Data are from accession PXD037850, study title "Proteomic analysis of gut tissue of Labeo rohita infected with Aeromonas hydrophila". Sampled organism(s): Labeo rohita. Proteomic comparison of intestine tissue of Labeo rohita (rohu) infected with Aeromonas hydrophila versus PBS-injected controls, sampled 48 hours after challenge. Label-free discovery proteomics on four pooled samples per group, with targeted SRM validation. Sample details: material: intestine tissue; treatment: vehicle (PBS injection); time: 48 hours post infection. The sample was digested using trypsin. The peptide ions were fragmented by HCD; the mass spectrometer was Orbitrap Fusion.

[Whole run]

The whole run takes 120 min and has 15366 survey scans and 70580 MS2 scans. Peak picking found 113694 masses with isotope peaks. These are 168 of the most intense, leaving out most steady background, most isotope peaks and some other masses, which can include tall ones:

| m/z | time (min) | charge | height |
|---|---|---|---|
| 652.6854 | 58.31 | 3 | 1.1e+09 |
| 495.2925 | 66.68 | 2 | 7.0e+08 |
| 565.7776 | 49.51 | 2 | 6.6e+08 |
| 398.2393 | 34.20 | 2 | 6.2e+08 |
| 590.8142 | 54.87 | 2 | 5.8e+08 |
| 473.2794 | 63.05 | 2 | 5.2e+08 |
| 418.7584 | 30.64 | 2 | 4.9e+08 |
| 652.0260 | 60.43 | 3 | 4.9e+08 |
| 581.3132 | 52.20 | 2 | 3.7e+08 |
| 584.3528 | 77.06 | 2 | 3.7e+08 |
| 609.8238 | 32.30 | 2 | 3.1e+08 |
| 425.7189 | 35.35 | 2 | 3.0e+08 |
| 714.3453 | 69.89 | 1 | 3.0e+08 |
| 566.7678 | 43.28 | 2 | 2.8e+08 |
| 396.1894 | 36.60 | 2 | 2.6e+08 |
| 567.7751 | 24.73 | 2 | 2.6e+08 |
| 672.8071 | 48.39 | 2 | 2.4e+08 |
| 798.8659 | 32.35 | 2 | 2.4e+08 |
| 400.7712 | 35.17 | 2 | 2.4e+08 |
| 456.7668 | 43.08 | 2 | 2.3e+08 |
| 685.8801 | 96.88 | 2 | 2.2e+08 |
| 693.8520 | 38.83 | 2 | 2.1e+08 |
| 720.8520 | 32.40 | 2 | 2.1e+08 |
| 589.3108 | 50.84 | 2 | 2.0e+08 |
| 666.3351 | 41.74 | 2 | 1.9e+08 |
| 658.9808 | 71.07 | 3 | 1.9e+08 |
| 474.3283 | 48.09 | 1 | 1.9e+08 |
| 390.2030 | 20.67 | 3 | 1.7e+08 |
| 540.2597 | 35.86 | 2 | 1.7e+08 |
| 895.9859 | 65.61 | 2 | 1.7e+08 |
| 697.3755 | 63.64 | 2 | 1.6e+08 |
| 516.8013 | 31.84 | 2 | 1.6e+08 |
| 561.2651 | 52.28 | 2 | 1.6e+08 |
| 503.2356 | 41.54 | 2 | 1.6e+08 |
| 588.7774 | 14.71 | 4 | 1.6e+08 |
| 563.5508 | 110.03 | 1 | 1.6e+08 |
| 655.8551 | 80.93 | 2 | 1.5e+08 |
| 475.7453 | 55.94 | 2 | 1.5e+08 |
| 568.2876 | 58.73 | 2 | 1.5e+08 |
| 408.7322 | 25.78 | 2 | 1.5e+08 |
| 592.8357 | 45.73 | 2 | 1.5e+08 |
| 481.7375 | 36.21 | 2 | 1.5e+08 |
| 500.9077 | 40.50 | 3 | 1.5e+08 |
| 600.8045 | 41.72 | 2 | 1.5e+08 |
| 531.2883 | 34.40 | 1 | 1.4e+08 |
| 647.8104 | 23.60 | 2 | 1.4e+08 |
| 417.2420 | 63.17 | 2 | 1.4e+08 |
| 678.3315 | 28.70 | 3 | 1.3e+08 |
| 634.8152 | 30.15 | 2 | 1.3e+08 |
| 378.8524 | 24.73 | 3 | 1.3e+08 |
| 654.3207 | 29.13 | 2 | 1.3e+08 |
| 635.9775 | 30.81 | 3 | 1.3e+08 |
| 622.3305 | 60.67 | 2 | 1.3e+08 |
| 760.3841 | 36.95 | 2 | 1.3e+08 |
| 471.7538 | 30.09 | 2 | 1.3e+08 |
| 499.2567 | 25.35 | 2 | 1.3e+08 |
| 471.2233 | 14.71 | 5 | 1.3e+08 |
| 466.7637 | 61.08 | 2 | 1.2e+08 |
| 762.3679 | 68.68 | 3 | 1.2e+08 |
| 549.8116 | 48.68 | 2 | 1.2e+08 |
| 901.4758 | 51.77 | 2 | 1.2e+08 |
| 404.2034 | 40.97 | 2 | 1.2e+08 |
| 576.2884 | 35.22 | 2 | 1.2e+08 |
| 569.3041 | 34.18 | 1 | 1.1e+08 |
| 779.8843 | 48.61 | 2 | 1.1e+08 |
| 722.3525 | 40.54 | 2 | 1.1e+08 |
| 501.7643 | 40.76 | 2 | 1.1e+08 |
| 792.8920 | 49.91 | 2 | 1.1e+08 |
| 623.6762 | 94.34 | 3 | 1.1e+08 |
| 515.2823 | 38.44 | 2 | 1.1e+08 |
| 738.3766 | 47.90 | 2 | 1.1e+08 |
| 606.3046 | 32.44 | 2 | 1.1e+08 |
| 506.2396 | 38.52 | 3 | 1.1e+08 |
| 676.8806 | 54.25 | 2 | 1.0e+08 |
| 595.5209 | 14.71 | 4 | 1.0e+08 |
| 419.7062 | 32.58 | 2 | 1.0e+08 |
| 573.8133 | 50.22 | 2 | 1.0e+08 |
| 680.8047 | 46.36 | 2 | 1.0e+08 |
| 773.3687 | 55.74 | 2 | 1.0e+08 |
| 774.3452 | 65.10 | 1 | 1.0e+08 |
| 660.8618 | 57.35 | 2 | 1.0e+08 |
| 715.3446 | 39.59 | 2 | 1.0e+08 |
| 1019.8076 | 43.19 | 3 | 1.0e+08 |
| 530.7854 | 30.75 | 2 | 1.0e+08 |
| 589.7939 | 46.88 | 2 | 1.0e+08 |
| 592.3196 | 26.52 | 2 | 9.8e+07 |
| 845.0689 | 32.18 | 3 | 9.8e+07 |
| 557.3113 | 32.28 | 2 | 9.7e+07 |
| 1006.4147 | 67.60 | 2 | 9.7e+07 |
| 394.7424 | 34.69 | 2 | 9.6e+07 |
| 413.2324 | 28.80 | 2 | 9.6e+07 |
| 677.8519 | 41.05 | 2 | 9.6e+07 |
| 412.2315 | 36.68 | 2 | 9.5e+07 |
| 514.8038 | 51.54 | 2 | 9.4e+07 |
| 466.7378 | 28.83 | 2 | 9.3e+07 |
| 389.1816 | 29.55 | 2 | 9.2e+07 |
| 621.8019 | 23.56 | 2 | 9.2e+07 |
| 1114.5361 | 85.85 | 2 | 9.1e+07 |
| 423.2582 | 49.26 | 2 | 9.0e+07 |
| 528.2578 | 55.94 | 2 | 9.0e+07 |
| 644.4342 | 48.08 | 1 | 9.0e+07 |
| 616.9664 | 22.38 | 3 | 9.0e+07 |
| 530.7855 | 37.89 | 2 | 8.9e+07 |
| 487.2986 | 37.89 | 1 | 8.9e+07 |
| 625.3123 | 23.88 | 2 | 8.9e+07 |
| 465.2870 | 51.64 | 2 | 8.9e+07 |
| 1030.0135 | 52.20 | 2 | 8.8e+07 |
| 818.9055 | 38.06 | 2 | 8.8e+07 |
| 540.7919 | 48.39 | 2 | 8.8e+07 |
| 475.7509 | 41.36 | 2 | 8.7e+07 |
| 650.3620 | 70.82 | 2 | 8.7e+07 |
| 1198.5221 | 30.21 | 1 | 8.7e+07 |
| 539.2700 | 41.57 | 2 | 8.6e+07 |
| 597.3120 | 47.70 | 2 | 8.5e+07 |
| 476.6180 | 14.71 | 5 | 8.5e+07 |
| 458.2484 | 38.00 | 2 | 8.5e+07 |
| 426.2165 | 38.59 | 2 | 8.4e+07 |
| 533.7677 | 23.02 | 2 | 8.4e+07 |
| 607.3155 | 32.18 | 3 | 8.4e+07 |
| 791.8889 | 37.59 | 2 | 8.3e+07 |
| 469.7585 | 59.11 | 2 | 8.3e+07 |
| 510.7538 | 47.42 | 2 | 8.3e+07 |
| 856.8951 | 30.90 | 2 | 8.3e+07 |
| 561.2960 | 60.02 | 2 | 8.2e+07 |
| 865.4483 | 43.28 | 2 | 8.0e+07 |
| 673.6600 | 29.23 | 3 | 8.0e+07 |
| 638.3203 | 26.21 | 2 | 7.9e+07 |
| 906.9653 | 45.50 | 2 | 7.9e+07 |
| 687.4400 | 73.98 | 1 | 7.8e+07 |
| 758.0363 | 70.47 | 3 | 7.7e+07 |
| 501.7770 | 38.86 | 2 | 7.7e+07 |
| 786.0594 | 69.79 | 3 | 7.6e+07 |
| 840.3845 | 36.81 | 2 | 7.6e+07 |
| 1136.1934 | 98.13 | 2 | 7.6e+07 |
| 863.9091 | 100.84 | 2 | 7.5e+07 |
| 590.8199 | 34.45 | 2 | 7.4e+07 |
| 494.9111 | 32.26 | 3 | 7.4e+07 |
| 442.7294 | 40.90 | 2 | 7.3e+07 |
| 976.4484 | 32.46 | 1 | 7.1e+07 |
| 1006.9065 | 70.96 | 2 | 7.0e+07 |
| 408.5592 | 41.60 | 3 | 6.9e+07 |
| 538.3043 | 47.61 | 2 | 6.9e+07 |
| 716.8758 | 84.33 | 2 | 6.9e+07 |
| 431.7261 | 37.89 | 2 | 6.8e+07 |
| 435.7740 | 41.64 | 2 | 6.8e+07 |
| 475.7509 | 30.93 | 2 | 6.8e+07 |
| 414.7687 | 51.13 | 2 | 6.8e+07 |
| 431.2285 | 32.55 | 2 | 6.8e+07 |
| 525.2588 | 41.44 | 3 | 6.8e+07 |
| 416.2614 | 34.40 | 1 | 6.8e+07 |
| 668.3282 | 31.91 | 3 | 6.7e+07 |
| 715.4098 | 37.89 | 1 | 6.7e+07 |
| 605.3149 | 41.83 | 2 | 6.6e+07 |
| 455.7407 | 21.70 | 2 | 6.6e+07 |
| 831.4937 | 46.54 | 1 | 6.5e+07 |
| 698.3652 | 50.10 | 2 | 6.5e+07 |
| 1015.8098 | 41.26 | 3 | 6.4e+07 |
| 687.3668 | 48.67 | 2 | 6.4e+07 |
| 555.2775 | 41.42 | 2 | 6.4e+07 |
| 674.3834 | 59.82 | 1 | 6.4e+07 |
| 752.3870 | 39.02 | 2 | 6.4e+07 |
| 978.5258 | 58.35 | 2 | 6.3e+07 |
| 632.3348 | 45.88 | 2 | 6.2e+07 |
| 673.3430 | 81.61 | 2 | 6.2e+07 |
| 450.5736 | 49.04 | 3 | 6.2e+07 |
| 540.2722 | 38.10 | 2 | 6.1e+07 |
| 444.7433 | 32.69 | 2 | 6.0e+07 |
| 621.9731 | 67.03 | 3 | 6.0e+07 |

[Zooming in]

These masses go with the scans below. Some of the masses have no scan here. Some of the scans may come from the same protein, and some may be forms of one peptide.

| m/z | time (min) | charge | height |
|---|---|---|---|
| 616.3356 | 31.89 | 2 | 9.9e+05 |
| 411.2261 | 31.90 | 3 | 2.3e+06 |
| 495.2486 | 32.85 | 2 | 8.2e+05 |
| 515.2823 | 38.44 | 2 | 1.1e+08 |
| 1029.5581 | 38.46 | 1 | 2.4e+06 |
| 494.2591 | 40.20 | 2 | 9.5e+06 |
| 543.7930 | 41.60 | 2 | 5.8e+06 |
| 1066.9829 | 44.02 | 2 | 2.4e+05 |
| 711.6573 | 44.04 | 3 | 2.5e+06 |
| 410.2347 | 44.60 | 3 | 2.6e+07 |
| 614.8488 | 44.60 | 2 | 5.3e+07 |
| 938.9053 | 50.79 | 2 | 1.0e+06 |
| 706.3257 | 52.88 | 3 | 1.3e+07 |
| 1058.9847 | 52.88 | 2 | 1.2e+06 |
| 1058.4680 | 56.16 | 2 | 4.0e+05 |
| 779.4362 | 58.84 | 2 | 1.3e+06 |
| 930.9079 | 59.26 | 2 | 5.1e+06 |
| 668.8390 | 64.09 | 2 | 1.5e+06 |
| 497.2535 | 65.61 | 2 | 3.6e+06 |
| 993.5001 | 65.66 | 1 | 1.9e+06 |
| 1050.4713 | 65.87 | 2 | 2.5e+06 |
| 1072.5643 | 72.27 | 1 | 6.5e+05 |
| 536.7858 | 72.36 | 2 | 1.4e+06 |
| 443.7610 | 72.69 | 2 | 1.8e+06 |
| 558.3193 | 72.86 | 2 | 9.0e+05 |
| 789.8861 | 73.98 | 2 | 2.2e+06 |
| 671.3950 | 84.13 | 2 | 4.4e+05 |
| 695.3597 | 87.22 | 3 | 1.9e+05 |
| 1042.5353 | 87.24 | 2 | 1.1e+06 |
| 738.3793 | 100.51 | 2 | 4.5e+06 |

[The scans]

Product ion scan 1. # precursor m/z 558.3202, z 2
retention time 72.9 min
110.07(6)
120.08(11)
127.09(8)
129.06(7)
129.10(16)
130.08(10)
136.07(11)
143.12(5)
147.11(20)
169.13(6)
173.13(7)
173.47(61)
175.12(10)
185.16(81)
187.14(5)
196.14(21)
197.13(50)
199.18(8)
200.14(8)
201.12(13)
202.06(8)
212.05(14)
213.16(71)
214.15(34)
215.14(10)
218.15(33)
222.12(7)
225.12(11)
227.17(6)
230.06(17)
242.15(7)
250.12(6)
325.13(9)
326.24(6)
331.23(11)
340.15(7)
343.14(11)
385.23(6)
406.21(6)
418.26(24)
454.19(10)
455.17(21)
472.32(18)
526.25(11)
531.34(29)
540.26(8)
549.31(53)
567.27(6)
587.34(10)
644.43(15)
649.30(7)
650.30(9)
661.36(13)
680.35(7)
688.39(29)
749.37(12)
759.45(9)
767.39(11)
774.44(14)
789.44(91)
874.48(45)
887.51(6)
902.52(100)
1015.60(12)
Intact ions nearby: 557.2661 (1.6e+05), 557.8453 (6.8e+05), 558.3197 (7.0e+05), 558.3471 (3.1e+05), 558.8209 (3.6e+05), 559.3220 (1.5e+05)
Ion assignments:
mz,ion
147.11,y1
218.15,y2
331.23,y3
418.26,y4
531.34,y5
644.43,y6
759.45,y7
874.48,y8
242.15,b2
129.10,y1-H2O
130.08,y1-NH3
200.14,y2-H2O
201.12,y2-NH3
225.12,b2-NH3
340.15,b3-NH3
454.19,b4-H2O
455.17,b4-NH3
567.27,b5-H2O
680.35,b6-H2O
767.39,b7-H2O
214.15,a2
549.31,precursor-H2O^2+
Best candidate: QIDDILSIAK 99%
Source protein: alcohol dehydrogenase (NADP(+)) (H4Q32_002723, A0ABQ8MRH3)

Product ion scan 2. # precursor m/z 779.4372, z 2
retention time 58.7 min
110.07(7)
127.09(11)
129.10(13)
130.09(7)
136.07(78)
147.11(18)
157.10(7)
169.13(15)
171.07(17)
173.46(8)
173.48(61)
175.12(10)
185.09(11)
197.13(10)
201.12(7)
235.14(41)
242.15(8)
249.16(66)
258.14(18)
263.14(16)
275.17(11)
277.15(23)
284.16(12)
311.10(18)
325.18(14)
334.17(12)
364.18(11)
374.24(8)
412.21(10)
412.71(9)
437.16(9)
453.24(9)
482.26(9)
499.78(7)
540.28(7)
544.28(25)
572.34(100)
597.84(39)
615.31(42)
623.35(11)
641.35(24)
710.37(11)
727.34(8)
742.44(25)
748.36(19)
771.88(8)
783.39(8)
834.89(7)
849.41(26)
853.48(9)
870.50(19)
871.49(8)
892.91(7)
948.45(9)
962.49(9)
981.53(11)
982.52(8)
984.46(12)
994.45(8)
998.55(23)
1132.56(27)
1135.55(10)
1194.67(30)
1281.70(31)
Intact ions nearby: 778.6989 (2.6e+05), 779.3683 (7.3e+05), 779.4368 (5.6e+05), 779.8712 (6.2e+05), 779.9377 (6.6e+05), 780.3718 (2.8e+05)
Ion assignments:
mz,ion
147.11,y1
275.17,y2
374.24,y3
572.34,y5
742.44,y7
870.50,y8
998.55,y9
499.78,y9^2+
1194.67,y11
597.84,y11^2+
1281.70,y12
641.35,y12^2+
277.15,b2
364.18,b3
129.10,y1-H2O
130.09,y1-NH3
258.14,y2-NH3
853.48,y8-NH3
981.53,y9-NH3
249.16,a2
157.10,SP-CO internal
169.13,PV-CO internal
185.09,SP internal
197.13,PV internal
201.12,IS internal
284.16,SPV internal
325.18,PVQ internal
412.21,SPVQ internal
453.24,PVQQ internal
623.35,PVQQGI internal
136.07,imm. Y
Best candidate: YISPVQQGIPTVQK 99%
Source protein: Ig-like domain-containing protein (H4Q32_024027, A0ABQ8L8I3)

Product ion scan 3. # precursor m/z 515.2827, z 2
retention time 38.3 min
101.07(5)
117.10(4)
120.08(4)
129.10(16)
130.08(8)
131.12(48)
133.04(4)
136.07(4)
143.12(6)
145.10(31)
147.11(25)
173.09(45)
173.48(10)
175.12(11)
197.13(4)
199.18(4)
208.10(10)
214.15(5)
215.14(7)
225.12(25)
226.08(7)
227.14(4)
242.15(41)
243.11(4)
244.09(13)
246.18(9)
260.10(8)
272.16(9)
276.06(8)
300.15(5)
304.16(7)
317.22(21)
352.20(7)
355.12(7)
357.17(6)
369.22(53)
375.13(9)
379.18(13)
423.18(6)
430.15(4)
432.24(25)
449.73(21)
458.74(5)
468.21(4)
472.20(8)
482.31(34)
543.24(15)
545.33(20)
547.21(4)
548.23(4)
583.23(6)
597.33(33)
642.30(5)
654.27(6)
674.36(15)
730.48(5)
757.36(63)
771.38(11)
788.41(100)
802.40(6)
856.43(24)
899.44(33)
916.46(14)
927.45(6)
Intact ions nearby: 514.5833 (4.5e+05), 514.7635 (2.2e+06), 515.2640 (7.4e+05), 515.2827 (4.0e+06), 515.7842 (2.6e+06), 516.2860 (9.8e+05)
Ion assignments:
mz,ion
147.11,y1
246.18,y2
317.22,y3
432.24,y4
545.33,y5
674.36,y6
788.41,y7
916.46,y8
458.74,y8^2+
242.15,b2
129.10,y1-H2O
130.08,y1-NH3
771.38,y7-NH3
899.44,y8-NH3
449.73,y8-H2O^2+
225.12,b2-NH3
468.21,b4-NH3
214.15,a2
300.15,IDA internal
357.17,NEI internal
472.20,NEID internal
101.07,imm. Q
Best candidate: LQNEIDAVK 99%
Source protein: Keratin, type II cytoskeletal 8 (H4Q32_012268, A0ABQ8MPB2) (or a close relative)
Probable second peptide in the scan: TAVC[Carbamidomethyl]DIPPR [z=2] - b2 173.09, y1 175.12, y3 369.22, y4 482.31, b5 547.21, y5 597.33, y6 757.36, y7 856.43

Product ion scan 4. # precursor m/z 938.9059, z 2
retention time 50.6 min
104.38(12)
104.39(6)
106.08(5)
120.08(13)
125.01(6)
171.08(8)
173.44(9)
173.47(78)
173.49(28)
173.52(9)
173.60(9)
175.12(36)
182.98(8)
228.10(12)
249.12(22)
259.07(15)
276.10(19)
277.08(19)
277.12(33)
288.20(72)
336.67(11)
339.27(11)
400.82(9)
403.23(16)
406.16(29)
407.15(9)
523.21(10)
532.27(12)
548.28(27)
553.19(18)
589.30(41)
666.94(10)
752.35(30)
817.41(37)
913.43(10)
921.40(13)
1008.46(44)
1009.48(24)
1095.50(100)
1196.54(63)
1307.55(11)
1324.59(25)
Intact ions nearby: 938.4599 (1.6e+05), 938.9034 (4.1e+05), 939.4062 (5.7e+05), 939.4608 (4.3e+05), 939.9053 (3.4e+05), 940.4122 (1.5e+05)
Ion assignments:
mz,ion
175.12,y1
288.20,y2
403.23,y3
532.27,y4
752.35,y6
1008.46,y9
1095.50,y10
1196.54,y11
1324.59,y12
277.12,b2
406.16,b3
553.19,b4
249.12,a2
259.07,EM[Oxidation]-H2O internal
276.10,M[Oxidation]Q internal
277.08,EM[Oxidation] internal
120.08,imm. F
Best candidate: FEEM[Oxidation]QTSAGQYGEDLR 99%
Source protein: Keratin, type II cytoskeletal 8 (H4Q32_012268, A0ABQ8MPB2) (or a close relative)

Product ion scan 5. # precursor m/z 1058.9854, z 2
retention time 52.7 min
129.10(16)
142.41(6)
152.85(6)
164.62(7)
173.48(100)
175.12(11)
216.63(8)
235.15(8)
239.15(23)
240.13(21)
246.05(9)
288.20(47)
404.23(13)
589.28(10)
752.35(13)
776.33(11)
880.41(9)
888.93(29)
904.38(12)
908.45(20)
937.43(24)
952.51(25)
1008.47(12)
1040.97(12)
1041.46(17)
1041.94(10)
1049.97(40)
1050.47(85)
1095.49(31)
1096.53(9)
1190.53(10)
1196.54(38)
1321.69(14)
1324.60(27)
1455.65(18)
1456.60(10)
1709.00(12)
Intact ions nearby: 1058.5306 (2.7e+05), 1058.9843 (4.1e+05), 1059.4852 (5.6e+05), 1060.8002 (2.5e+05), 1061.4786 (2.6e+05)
Against scan 4, the neutral mass is about 240.16 Da heavier. Recurring here: that scan's y1, y2, y6, y9, y10, y11 and y12.
Ion assignments:
mz,ion
175.12,y1
288.20,y2
589.28,y5
752.35,y6
880.41,y7
937.43,y8
1008.47,y9
1095.49,y10
1196.54,y11
1324.60,y12
1455.65,y13
404.23,b3
239.15,b2-H2O
240.13,b2-NH3
776.33,b6-NH3
904.38,b7-NH3
1049.97,precursor-H2O^2+
1050.47,precursor-NH3^2+
Best candidate: QKFEEMQTSAGQYGEDLR 99%
Source protein: Keratin, type II cytoskeletal 8 (H4Q32_012268, A0ABQ8MPB2) (or a close relative)

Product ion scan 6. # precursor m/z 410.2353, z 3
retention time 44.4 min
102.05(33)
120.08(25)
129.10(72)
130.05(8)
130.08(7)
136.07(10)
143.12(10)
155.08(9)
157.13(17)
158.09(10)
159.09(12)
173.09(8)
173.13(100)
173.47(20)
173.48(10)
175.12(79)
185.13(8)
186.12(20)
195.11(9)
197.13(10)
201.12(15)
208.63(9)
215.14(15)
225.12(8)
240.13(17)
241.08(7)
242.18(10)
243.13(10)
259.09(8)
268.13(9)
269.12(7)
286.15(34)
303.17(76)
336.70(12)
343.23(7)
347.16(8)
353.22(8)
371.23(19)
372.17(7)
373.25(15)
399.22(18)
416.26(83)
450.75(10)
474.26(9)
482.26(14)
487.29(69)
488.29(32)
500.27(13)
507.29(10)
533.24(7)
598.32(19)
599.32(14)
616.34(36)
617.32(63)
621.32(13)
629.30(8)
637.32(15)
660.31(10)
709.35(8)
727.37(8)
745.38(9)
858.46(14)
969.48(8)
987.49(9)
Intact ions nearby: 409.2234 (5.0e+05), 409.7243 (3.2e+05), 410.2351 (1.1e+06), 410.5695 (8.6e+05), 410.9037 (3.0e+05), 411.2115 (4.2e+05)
Ion assignments:
mz,ion
175.12,y1
303.17,y2
416.26,y3
208.63,y3^2+
487.29,y4
616.34,y5
745.38,y6
858.46,y7
242.18,b2
371.23,b3
158.09,y1-NH3
286.15,y2-NH3
598.32,y5-H2O
727.37,y6-H2O
353.22,b3-H2O
343.23,a3
157.13,AL-CO internal
185.13,AL internal
215.14,EL-CO internal
225.12,EL-H2O internal
241.08,EE-H2O internal
243.13,EL internal
259.09,EE internal
372.17,ELE internal
500.27,KELE internal
102.05,imm. E
Best candidate: IKELEEALQR 99%
Source protein: Keratin, type II cytoskeletal 8 (H4Q32_012268, A0ABQ8MPB2) (or a close relative)

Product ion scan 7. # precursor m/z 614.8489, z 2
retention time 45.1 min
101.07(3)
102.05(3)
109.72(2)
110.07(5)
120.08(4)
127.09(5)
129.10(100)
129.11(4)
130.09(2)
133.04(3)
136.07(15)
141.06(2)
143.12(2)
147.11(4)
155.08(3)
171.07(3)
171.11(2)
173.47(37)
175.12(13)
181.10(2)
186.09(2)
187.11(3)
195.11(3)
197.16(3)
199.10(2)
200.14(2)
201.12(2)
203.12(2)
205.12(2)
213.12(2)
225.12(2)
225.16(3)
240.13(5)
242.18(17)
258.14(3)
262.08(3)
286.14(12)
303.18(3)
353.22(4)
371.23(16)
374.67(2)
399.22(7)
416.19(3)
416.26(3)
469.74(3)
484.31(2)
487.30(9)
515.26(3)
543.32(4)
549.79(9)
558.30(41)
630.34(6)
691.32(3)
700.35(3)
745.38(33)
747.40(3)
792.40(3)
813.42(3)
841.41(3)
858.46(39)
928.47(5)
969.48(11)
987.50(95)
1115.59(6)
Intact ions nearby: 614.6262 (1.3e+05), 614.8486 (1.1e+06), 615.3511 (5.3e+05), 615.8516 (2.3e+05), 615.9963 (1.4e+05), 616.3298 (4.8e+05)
Same neutral mass as scan 6, at another charge. Shared peaks include that scan's b2, b3, y1, y2, y3, y4, y6 and y7.
Ion assignments:
mz,ion
175.12,y1
303.18,y2
416.26,y3
487.30,y4
745.38,y6
858.46,y7
987.50,y8
1115.59,y9
558.30,y9^2+
242.18,b2
371.23,b3
484.31,b4
813.42,b7
969.48,y8-H2O
549.79,y9-NH3^2+
225.16,b2-NH3
353.22,b3-H2O
240.13,KE-H2O internal
258.14,KE internal
101.07,imm. Q
102.05,imm. E
129.11,imm. R
Best candidate: IKELEEALQR 99%
Source protein: Keratin, type II cytoskeletal 8 (H4Q32_012268, A0ABQ8MPB2) (or a close relative)

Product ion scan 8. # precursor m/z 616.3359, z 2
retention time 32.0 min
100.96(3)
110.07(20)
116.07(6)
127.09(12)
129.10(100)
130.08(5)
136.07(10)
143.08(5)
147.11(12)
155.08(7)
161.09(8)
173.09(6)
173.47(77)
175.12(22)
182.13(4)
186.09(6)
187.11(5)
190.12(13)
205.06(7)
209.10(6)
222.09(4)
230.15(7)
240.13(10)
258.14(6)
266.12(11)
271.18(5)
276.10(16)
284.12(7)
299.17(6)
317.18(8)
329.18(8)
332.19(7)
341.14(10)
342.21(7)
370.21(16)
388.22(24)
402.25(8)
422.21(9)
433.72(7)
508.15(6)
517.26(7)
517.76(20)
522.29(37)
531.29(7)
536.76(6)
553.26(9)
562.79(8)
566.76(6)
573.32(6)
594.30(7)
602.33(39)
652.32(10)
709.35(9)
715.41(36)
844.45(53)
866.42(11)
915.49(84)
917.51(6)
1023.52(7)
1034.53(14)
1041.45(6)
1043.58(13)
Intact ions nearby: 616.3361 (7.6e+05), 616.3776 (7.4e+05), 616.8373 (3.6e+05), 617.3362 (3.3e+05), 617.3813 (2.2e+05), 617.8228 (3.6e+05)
Ion assignments:
mz,ion
175.12,y1
402.25,y3
531.29,y4
602.33,y5
715.41,y6
844.45,y7
915.49,y8
1043.58,y9
522.29,y9^2+
317.18,b3
388.22,b4
517.26,b5
299.17,b3-H2O
370.21,b4-H2O
161.09,a2
230.15,TK internal
329.18,KAE internal
Best candidate: STKAEIAELNR 99%
Source protein: Keratin, type II cytoskeletal 8 (H4Q32_012268, A0ABQ8MPB2) (or a close relative)

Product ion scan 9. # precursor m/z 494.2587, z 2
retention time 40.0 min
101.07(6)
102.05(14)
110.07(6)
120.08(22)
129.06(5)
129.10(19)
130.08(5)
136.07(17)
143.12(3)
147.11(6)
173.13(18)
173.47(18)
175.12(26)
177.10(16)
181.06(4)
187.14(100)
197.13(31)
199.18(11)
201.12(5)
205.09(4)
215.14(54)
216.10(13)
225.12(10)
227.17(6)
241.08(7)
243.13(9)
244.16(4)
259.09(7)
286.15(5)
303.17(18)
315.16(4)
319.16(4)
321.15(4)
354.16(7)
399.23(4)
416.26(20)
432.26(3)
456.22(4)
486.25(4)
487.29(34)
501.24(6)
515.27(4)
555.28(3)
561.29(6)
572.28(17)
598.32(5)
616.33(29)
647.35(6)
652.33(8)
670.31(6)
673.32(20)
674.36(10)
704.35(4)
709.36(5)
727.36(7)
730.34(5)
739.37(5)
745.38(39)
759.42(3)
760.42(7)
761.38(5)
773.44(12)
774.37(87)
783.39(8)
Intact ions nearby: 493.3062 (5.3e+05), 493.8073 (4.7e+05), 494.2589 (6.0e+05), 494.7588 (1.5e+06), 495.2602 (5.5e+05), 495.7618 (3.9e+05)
Against scan 7, this peptide measures about 241.18 Da lighter. Recurring here: that scan's y1, y2, y3, y4 and y6. Moved by the same mass: that scan's b4 to 243.13 (b2 here).
Ion assignments:
mz,ion
175.12,y1
303.17,y2
416.26,y3
487.29,y4
616.33,y5
745.38,y6
243.13,b2
286.15,y2-NH3
399.23,y3-NH3
598.32,y5-H2O
727.36,y6-H2O
225.12,b2-H2O
354.16,b3-H2O
102.05,a1
215.14,a2
101.07,imm. Q
Best candidate: ELEEALQR 99%
Source protein: Keratin, type II cytoskeletal 8 (H4Q32_012268, A0ABQ8MPB2) (or a close relative)

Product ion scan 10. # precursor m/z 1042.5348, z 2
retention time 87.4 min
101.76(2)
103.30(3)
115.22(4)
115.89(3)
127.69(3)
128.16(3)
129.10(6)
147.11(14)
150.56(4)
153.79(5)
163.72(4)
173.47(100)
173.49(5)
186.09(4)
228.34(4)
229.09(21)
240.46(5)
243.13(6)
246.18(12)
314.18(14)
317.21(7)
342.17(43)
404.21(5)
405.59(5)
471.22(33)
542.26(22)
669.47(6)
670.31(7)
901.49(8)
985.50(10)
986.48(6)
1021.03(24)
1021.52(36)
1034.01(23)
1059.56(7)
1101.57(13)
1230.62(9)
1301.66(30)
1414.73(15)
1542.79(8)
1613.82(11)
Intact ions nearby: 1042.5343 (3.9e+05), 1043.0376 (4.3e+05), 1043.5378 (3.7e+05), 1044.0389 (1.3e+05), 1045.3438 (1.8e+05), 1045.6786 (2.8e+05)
Ion assignments:
mz,ion
147.11,y1
246.18,y2
317.21,y3
901.49,y8
1101.57,y10
1230.62,y11
1301.66,y12
1414.73,y13
1542.79,y14
1613.82,y15
985.50,y18^2+
229.09,b2
342.17,b3
471.22,b4
542.26,b5
670.31,b6
129.10,y1-H2O
314.18,a3
1034.01,precursor-NH3^2+
243.13,LE internal
Best candidate: [Carbamyl]-ANLEAQIAEAEERGELAVK 90%
Source protein: Keratin, type II cytoskeletal 8 (H4Q32_012268, A0ABQ8MPB2) (or a close relative)

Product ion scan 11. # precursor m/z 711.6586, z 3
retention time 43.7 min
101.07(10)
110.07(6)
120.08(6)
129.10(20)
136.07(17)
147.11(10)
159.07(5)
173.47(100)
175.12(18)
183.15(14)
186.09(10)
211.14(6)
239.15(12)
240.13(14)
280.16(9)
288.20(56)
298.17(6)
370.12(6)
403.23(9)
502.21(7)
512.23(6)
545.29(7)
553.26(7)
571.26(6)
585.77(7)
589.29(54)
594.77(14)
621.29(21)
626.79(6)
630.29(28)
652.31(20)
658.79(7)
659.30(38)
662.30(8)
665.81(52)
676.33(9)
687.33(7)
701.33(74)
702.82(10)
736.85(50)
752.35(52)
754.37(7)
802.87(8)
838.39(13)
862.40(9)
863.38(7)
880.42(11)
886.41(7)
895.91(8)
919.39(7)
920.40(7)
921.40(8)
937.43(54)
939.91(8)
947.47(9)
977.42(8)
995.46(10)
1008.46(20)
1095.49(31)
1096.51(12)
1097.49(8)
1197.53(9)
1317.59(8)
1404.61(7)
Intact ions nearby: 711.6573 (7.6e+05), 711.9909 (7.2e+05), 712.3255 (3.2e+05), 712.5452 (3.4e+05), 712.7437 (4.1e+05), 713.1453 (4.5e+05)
Compared with scan 5, the neutral mass is about 16.00 Da heavier. Recurring here: that scan's y1, y2, y5, y6, y7, y8, y9 and y10.
Ion assignments:
mz,ion
175.12,y1
288.20,y2
403.23,y3
589.29,y5
752.35,y6
880.42,y7
937.43,y8
1008.46,y9
1095.49,y10
862.40,y7-H2O
863.38,y7-NH3
920.40,y8-NH3
239.15,b2-H2O
240.13,b2-NH3
120.08,b2-H2O^2+
919.39,b7-H2O
1317.59,b12-CH4SO
101.07,a1
136.07,imm. Y
921.40,y8-NH3 isotope
Best candidate: QKFEEM[Oxidation]QTSAGQYGEDLR 99%
Source protein: Keratin, type II cytoskeletal 8 (H4Q32_012268, A0ABQ8MPB2) (or a close relative)

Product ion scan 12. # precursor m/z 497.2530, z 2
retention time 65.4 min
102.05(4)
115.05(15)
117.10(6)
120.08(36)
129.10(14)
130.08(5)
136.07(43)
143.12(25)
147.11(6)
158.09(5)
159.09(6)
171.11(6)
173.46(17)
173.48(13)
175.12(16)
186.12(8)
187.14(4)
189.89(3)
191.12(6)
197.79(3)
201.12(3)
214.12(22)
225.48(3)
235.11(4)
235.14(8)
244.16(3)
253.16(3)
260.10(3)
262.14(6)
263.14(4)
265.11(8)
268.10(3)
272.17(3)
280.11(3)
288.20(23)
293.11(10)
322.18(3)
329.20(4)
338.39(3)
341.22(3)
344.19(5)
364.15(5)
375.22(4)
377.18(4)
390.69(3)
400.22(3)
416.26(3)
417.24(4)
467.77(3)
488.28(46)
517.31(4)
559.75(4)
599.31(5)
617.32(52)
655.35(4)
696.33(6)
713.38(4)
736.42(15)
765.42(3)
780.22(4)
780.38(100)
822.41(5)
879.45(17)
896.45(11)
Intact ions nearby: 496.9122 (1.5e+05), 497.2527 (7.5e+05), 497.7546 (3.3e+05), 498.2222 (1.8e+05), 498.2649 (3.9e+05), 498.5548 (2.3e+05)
Ion assignments:
mz,ion
175.12,y1
288.20,y2
417.24,y3
488.28,y4
617.32,y5
780.38,y6
390.69,y6^2+
879.45,y7
115.05,b1
214.12,b2
377.18,b3
158.09,y1-NH3
599.31,y5-H2O
186.12,a2
235.14,VY-CO internal
263.14,VY internal
265.11,YE-CO internal
293.11,YE internal
364.15,YEA internal
102.05,imm. E
136.07,imm. Y
Best candidate: [Carbamyl]-AVYEAELR 85%
Source protein: Keratin, type II cytoskeletal 8 (H4Q32_012268, A0ABQ8MPB2) (or a close relative)

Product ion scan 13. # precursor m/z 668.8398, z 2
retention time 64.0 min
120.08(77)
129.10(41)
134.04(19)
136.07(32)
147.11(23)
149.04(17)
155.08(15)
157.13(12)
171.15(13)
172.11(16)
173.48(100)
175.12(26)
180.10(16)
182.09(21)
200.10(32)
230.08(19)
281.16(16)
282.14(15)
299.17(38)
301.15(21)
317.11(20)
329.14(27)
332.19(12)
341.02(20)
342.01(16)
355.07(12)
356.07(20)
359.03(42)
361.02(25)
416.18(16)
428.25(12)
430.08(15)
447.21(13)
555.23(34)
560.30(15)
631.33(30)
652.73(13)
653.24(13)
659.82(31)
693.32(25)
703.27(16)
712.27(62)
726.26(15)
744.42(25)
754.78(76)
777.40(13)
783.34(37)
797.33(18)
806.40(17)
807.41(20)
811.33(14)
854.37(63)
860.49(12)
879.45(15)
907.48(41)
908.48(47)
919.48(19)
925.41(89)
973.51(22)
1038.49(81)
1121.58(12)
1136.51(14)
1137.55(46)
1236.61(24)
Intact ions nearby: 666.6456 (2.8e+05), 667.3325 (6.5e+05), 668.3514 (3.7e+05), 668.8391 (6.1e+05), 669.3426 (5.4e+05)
Ion assignments:
mz,ion
175.12,y1
555.23,y4
783.34,y6
854.37,y7
925.41,y8
1038.49,y9
1137.55,y10
200.10,b2
299.17,b3
182.09,b2-H2O
281.16,b3-H2O
282.14,b3-NH3
172.11,a2
659.82,precursor-H2O^2+
136.07,imm. Y
Best candidate: QAVLAALDC[Carbamidomethyl]GYR 99%
Source protein: alcohol dehydrogenase (NADP(+)) (H4Q32_002723, A0ABQ8MRH3)

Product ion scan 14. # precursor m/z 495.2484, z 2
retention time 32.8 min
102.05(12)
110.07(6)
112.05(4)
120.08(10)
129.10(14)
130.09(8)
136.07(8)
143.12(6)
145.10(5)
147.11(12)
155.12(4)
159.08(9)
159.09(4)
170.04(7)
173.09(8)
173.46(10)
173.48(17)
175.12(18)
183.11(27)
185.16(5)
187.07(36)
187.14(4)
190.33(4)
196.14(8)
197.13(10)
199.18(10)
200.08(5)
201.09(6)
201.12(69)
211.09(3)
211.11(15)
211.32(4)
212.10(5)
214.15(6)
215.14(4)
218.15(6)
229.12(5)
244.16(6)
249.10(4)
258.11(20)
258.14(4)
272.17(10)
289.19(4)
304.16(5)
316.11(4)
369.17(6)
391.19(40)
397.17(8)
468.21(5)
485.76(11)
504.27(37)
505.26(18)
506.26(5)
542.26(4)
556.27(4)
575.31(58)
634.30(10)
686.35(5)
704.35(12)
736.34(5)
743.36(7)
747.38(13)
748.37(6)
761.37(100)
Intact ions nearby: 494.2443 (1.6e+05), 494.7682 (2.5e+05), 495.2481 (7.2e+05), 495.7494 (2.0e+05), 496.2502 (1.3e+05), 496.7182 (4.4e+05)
Ion assignments:
mz,ion
175.12,y1
304.16,y2
391.19,y3
504.27,y4
575.31,y5
704.35,y6
761.37,y7
229.12,b2
686.35,y6-H2O
743.36,y7-H2O
211.11,b2-H2O
397.17,b4-H2O
468.21,b5-H2O
102.05,a1
201.12,a2
159.08,GE-CO internal
173.09,EA-CO internal
187.07,GE internal
201.09,EA internal
258.11,GEA internal
Best candidate: EVGEALSER 99%
Source protein: alcohol dehydrogenase (NADP(+)) (H4Q32_002723, A0ABQ8MRH3)

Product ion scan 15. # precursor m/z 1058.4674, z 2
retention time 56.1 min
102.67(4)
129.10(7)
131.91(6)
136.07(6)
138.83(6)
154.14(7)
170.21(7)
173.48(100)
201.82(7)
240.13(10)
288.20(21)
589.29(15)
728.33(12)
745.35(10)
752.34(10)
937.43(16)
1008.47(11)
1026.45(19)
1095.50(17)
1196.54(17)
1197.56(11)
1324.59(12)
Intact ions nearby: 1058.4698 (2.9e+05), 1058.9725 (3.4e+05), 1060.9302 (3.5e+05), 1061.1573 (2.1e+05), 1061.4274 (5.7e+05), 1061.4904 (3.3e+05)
Against scan 11, the neutral mass is about 17.03 Da lighter. Shared peaks include scan 11's y2, y5, y6, y8, y9 and y10.
Ion assignments:
mz,ion
288.20,y2
589.29,y5
752.34,y6
937.43,y8
1008.47,y9
1095.50,y10
1196.54,y11
1324.59,y12
240.13,b2
136.07,imm. Y
Best candidate: [Gln->pyro-Glu]-QKFEEM[Oxidation]QTSAGQYGEDLR 90%
Source protein: Keratin, type II cytoskeletal 8 (H4Q32_012268, A0ABQ8MPB2) (or a close relative)

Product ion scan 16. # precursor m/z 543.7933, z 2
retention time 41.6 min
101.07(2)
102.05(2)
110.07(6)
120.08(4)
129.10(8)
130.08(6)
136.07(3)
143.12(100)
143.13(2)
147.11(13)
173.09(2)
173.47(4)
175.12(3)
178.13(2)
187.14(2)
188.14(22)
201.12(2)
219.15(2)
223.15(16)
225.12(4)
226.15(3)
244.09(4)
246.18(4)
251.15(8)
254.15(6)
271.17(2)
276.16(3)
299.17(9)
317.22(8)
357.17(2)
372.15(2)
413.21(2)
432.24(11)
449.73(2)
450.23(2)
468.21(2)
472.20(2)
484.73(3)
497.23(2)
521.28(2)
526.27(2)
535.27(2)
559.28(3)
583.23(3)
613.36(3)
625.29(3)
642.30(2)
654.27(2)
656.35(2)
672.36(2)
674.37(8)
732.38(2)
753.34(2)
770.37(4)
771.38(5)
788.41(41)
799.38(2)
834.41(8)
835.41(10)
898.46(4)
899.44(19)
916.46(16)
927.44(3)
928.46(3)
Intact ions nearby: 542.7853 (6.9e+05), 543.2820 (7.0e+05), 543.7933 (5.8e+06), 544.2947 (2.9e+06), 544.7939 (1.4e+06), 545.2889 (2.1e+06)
Against scan 3, this peptide measures about 57.02 Da heavier. Recurring here: scan 3's y1, y2, y3, y4, y6, y7 and y8. Shifted by that mass: scan 3's b2 to 299.17.
Ion assignments:
mz,ion
147.11,y1
246.18,y2
317.22,y3
432.24,y4
674.37,y6
788.41,y7
916.46,y8
299.17,b2
413.21,b3
770.37,b6
129.10,y1-H2O
130.08,y1-NH3
656.35,y6-H2O
771.38,y7-NH3
898.46,y8-H2O
899.44,y8-NH3
449.73,y8-H2O^2+
143.12,a1
271.17,a2
535.27,precursor-NH3^2+
244.09,NE internal
357.17,NEI internal
372.15,QNE internal
472.20,NEID internal
101.07,imm. Q
102.05,imm. E
Best candidate: [Carbamidomethyl]-LQNEIDAVK 85%
Source protein: Keratin, type II cytoskeletal 8 (H4Q32_012268, A0ABQ8MPB2) (or a close relative)

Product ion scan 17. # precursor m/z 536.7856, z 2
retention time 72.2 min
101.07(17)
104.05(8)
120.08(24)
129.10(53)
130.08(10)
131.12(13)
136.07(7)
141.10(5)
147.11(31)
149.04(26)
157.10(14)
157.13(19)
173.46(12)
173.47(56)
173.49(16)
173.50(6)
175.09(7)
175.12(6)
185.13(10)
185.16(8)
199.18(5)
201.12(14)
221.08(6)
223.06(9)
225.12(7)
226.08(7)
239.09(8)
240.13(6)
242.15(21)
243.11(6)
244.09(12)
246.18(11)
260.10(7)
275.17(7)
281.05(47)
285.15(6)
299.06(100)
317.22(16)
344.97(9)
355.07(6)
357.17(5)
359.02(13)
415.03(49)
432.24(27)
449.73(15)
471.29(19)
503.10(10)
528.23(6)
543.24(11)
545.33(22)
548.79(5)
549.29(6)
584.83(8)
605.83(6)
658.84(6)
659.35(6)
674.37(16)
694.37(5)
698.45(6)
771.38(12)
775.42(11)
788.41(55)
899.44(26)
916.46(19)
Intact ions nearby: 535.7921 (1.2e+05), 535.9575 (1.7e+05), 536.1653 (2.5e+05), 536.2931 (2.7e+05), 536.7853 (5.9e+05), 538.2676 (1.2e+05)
Compared with scan 16, the neutral mass is about 14.02 Da lighter. Shared peaks include scan 16's y1, y2, y3, y4, y6, y7 and y8. Shifted by that mass: scan 16's b2 to 285.15.
Ion assignments:
mz,ion
147.11,y1
246.18,y2
317.22,y3
432.24,y4
545.33,y5
674.37,y6
788.41,y7
916.46,y8
157.10,b1
285.15,b2
528.23,b4
130.08,y1-NH3
771.38,y7-NH3
899.44,y8-NH3
449.73,y8-H2O^2+
129.10,a1
357.17,NEI internal
101.07,imm. Q
Best candidate: [Carbamyl]-LQNEIDAVK 90%
Source protein: Keratin, type II cytoskeletal 8 (H4Q32_012268, A0ABQ8MPB2) (or a close relative)

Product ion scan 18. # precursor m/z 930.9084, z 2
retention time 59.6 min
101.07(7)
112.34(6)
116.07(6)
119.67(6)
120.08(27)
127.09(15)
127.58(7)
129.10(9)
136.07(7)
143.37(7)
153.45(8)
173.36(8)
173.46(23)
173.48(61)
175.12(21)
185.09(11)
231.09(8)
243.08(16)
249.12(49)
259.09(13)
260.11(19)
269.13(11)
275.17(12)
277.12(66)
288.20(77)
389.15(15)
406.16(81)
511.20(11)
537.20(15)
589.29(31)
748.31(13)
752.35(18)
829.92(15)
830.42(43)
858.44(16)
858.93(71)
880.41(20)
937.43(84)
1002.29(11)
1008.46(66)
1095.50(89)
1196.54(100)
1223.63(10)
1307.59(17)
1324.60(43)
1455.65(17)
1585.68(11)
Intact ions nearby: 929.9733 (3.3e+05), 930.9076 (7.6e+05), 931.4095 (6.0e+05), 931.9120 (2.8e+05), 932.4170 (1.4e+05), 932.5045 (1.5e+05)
Against scan 4, this peptide measures about 15.99 Da lighter. The peaks in common include that scan's b3, y1, y2, y6, y9, y10, y11 and y12. Shifted by that mass: scan 4's b4 to 537.20.
Ion assignments:
mz,ion
175.12,y1
288.20,y2
589.29,y5
752.35,y6
880.41,y7
937.43,y8
1008.46,y9
1095.50,y10
1196.54,y11
1324.60,y12
1455.65,y13
277.12,b2
406.16,b3
537.20,b4
1307.59,y12-NH3
249.12,a2
231.09,EE-CO internal
259.09,EE internal
260.11,MQ internal
389.15,EMQ internal
101.07,imm. Q
120.08,imm. F
136.07,imm. Y
Best candidate: FEEMQTSAGQYGEDLR 99%
Source protein: Keratin, type II cytoskeletal 8 (H4Q32_012268, A0ABQ8MPB2) (or a close relative)

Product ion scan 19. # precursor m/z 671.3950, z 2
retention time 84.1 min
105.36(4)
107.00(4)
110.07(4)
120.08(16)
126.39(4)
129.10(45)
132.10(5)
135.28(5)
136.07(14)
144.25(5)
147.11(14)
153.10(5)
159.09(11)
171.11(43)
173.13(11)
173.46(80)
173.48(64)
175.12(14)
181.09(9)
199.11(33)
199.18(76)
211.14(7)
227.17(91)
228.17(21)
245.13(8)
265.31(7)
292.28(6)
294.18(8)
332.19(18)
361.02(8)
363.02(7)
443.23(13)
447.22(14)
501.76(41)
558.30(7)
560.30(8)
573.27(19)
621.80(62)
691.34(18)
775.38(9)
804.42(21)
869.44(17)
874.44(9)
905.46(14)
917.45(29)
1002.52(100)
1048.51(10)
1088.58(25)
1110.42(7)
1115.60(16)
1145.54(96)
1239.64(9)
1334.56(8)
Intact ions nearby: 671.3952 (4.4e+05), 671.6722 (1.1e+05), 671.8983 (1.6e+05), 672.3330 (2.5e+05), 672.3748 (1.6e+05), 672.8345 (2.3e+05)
Ion assignments:
mz,ion
147.11,y1
332.19,y3
447.22,y4
560.30,y5
691.34,y6
804.42,y7
905.46,y8
1002.52,y9
501.76,y9^2+
1115.60,y10
558.30,y10^2+
227.17,b2
129.10,y1-H2O
199.18,a2
Best candidate: LIIPTIMIDGQK 99%
Source protein: alcohol dehydrogenase (NADP(+)) (H4Q32_002723, A0ABQ8MRH3)

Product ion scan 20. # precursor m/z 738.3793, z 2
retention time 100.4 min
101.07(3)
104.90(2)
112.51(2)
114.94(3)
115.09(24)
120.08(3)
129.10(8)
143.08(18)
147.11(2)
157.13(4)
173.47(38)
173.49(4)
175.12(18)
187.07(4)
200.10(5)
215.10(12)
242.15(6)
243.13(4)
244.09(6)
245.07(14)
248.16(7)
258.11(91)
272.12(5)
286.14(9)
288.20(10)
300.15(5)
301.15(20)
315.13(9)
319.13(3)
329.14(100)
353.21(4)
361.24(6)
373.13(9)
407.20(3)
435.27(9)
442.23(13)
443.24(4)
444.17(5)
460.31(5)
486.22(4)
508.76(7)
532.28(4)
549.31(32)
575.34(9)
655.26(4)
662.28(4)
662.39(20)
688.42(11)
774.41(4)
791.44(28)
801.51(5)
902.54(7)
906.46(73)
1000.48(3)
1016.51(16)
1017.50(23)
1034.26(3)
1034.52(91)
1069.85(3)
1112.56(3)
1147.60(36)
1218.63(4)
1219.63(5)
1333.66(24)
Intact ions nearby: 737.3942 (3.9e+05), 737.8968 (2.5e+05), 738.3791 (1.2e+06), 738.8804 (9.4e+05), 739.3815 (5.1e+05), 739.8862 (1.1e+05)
Ion assignments:
mz,ion
175.12,y1
288.20,y2
435.27,y3
549.31,y4
662.39,y5
791.44,y6
906.46,y7
1034.52,y8
1147.60,y9
1218.63,y10
1333.66,y11
143.08,b1
258.11,b2
329.14,b3
442.23,b4
532.28,y4-NH3
774.41,y6-NH3
1016.51,y8-H2O
1017.50,y8-NH3
508.76,y8-H2O^2+
115.09,a1
301.15,a3
187.07,DA internal
242.15,LQ internal
243.13,EI internal
244.09,QD internal
245.07,DE internal
300.15,DAL internal
373.13,QDE internal
101.07,imm. Q
120.08,imm. F
1219.63,y10 isotope
Best candidate: [Carbamyl]-VDALQDEINFLR 90%
Source protein: Keratin, type II cytoskeletal 8 (H4Q32_012268, A0ABQ8MPB2) (or a close relative)

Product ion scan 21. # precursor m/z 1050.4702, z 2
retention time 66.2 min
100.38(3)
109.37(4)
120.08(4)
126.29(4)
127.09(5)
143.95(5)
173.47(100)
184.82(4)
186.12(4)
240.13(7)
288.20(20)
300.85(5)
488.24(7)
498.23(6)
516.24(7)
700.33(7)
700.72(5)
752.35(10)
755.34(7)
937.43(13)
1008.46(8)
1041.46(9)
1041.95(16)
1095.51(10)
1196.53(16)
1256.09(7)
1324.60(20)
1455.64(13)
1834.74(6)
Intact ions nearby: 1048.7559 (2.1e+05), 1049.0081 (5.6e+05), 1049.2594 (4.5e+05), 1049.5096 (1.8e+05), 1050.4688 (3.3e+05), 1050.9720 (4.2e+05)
Compared with scan 15, the neutral mass is about 15.99 Da lighter. Shared peaks include scan 15's b2, y2, y6, y8, y9, y10, y11 and y12.
Ion assignments:
mz,ion
288.20,y2
752.35,y6
937.43,y8
1008.46,y9
1095.51,y10
1196.53,y11
1324.60,y12
1455.64,y13
240.13,b2
516.24,b4
498.23,b4-H2O
488.24,a4
1041.46,precursor-H2O^2+
1041.95,precursor-NH3^2+
120.08,imm. F
Best candidate: [Gln->pyro-Glu]-QKFEEMQTSAGQYGEDLR 99%
Source protein: Keratin, type II cytoskeletal 8 (H4Q32_012268, A0ABQ8MPB2) (or a close relative)

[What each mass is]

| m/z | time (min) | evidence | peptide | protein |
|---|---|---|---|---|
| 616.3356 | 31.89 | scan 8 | STKAEIAELNR | Keratin, type II cytoskeletal 8 (A0ABQ8MPB2) (or a close relative) |
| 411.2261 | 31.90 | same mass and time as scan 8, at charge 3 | STKAEIAELNR | Keratin, type II cytoskeletal 8 (A0ABQ8MPB2) (or a close relative) |
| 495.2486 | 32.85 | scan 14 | EVGEALSER | alcohol dehydrogenase (NADP(+)) (A0ABQ8MRH3) |
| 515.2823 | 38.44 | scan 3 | LQNEIDAVK | Keratin, type II cytoskeletal 8 (A0ABQ8MPB2) (or a close relative) |
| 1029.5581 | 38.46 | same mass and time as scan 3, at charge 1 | LQNEIDAVK | Keratin, type II cytoskeletal 8 (A0ABQ8MPB2) (or a close relative) |
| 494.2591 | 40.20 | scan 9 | ELEEALQR | Keratin, type II cytoskeletal 8 (A0ABQ8MPB2) (or a close relative) |
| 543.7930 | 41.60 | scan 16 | [Carbamidomethyl]-LQNEIDAVK | Keratin, type II cytoskeletal 8 (A0ABQ8MPB2) (or a close relative) |
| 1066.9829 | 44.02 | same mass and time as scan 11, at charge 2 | QKFEEM[Oxidation]QTSAGQYGEDLR | Keratin, type II cytoskeletal 8 (A0ABQ8MPB2) (or a close relative) |
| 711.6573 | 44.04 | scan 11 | QKFEEM[Oxidation]QTSAGQYGEDLR | Keratin, type II cytoskeletal 8 (A0ABQ8MPB2) (or a close relative) |
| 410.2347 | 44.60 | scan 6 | IKELEEALQR | Keratin, type II cytoskeletal 8 (A0ABQ8MPB2) (or a close relative) |
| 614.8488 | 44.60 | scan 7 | IKELEEALQR | Keratin, type II cytoskeletal 8 (A0ABQ8MPB2) (or a close relative) |
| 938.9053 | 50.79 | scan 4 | FEEM[Oxidation]QTSAGQYGEDLR | Keratin, type II cytoskeletal 8 (A0ABQ8MPB2) (or a close relative) |
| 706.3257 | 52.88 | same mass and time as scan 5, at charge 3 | QKFEEMQTSAGQYGEDLR | Keratin, type II cytoskeletal 8 (A0ABQ8MPB2) (or a close relative) |
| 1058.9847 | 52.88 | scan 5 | QKFEEMQTSAGQYGEDLR | Keratin, type II cytoskeletal 8 (A0ABQ8MPB2) (or a close relative) |
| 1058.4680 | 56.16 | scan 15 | [Gln->pyro-Glu]-QKFEEM[Oxidation]QTSAGQYGEDLR | Keratin, type II cytoskeletal 8 (A0ABQ8MPB2) (or a close relative) |
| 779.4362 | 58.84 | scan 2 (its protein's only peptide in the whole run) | YISPVQQGIPTVQK | Ig-like domain-containing protein (A0ABQ8L8I3) (rests on one peptide) |
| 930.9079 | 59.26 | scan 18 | FEEMQTSAGQYGEDLR | Keratin, type II cytoskeletal 8 (A0ABQ8MPB2) (or a close relative) |
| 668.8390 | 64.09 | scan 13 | QAVLAALDC[Carbamidomethyl]GYR | alcohol dehydrogenase (NADP(+)) (A0ABQ8MRH3) |
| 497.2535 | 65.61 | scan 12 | [Carbamyl]-AVYEAELR | Keratin, type II cytoskeletal 8 (A0ABQ8MPB2) (or a close relative) |
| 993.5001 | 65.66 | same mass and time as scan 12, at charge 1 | [Carbamyl]-AVYEAELR | Keratin, type II cytoskeletal 8 (A0ABQ8MPB2) (or a close relative) |
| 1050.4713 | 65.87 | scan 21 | [Gln->pyro-Glu]-QKFEEMQTSAGQYGEDLR | Keratin, type II cytoskeletal 8 (A0ABQ8MPB2) (or a close relative) |
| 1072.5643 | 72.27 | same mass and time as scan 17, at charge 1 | [Carbamyl]-LQNEIDAVK | Keratin, type II cytoskeletal 8 (A0ABQ8MPB2) (or a close relative) |
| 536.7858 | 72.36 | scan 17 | [Carbamyl]-LQNEIDAVK | Keratin, type II cytoskeletal 8 (A0ABQ8MPB2) (or a close relative) |
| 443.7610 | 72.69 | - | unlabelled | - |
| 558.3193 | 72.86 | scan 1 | QIDDILSIAK | alcohol dehydrogenase (NADP(+)) (A0ABQ8MRH3) |
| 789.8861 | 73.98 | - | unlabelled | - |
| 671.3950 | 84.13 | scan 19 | LIIPTIMIDGQK | alcohol dehydrogenase (NADP(+)) (A0ABQ8MRH3) |
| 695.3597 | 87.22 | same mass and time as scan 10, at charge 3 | [Carbamyl]-ANLEAQIAEAEERGELAVK | Keratin, type II cytoskeletal 8 (A0ABQ8MPB2) (or a close relative) |
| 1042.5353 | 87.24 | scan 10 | [Carbamyl]-ANLEAQIAEAEERGELAVK | Keratin, type II cytoskeletal 8 (A0ABQ8MPB2) (or a close relative) |
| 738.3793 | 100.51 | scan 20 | [Carbamyl]-VDALQDEINFLR | Keratin, type II cytoskeletal 8 (A0ABQ8MPB2) (or a close relative) |

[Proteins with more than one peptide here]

- Scans 1, 13, 14 and 19: 4 peptides of alcohol dehydrogenase (NADP(+)) (H4Q32_002723, A0ABQ8MRH3). These scans cover residues 18-29, 42-50, 155-164 and 274-285 of its 301 residues.
- Scans 3, 4, 5, 6, 7, 8, 9, 10, 11, 12, 15, 16, 17, 18, 20 and 21: 9 peptides of Keratin, type II cytoskeletal 8 (H4Q32_012268, A0ABQ8MPB2). These scans cover residues 249-268, 319-347, 352-360, 364-382 and 388-397 of its 508 residues.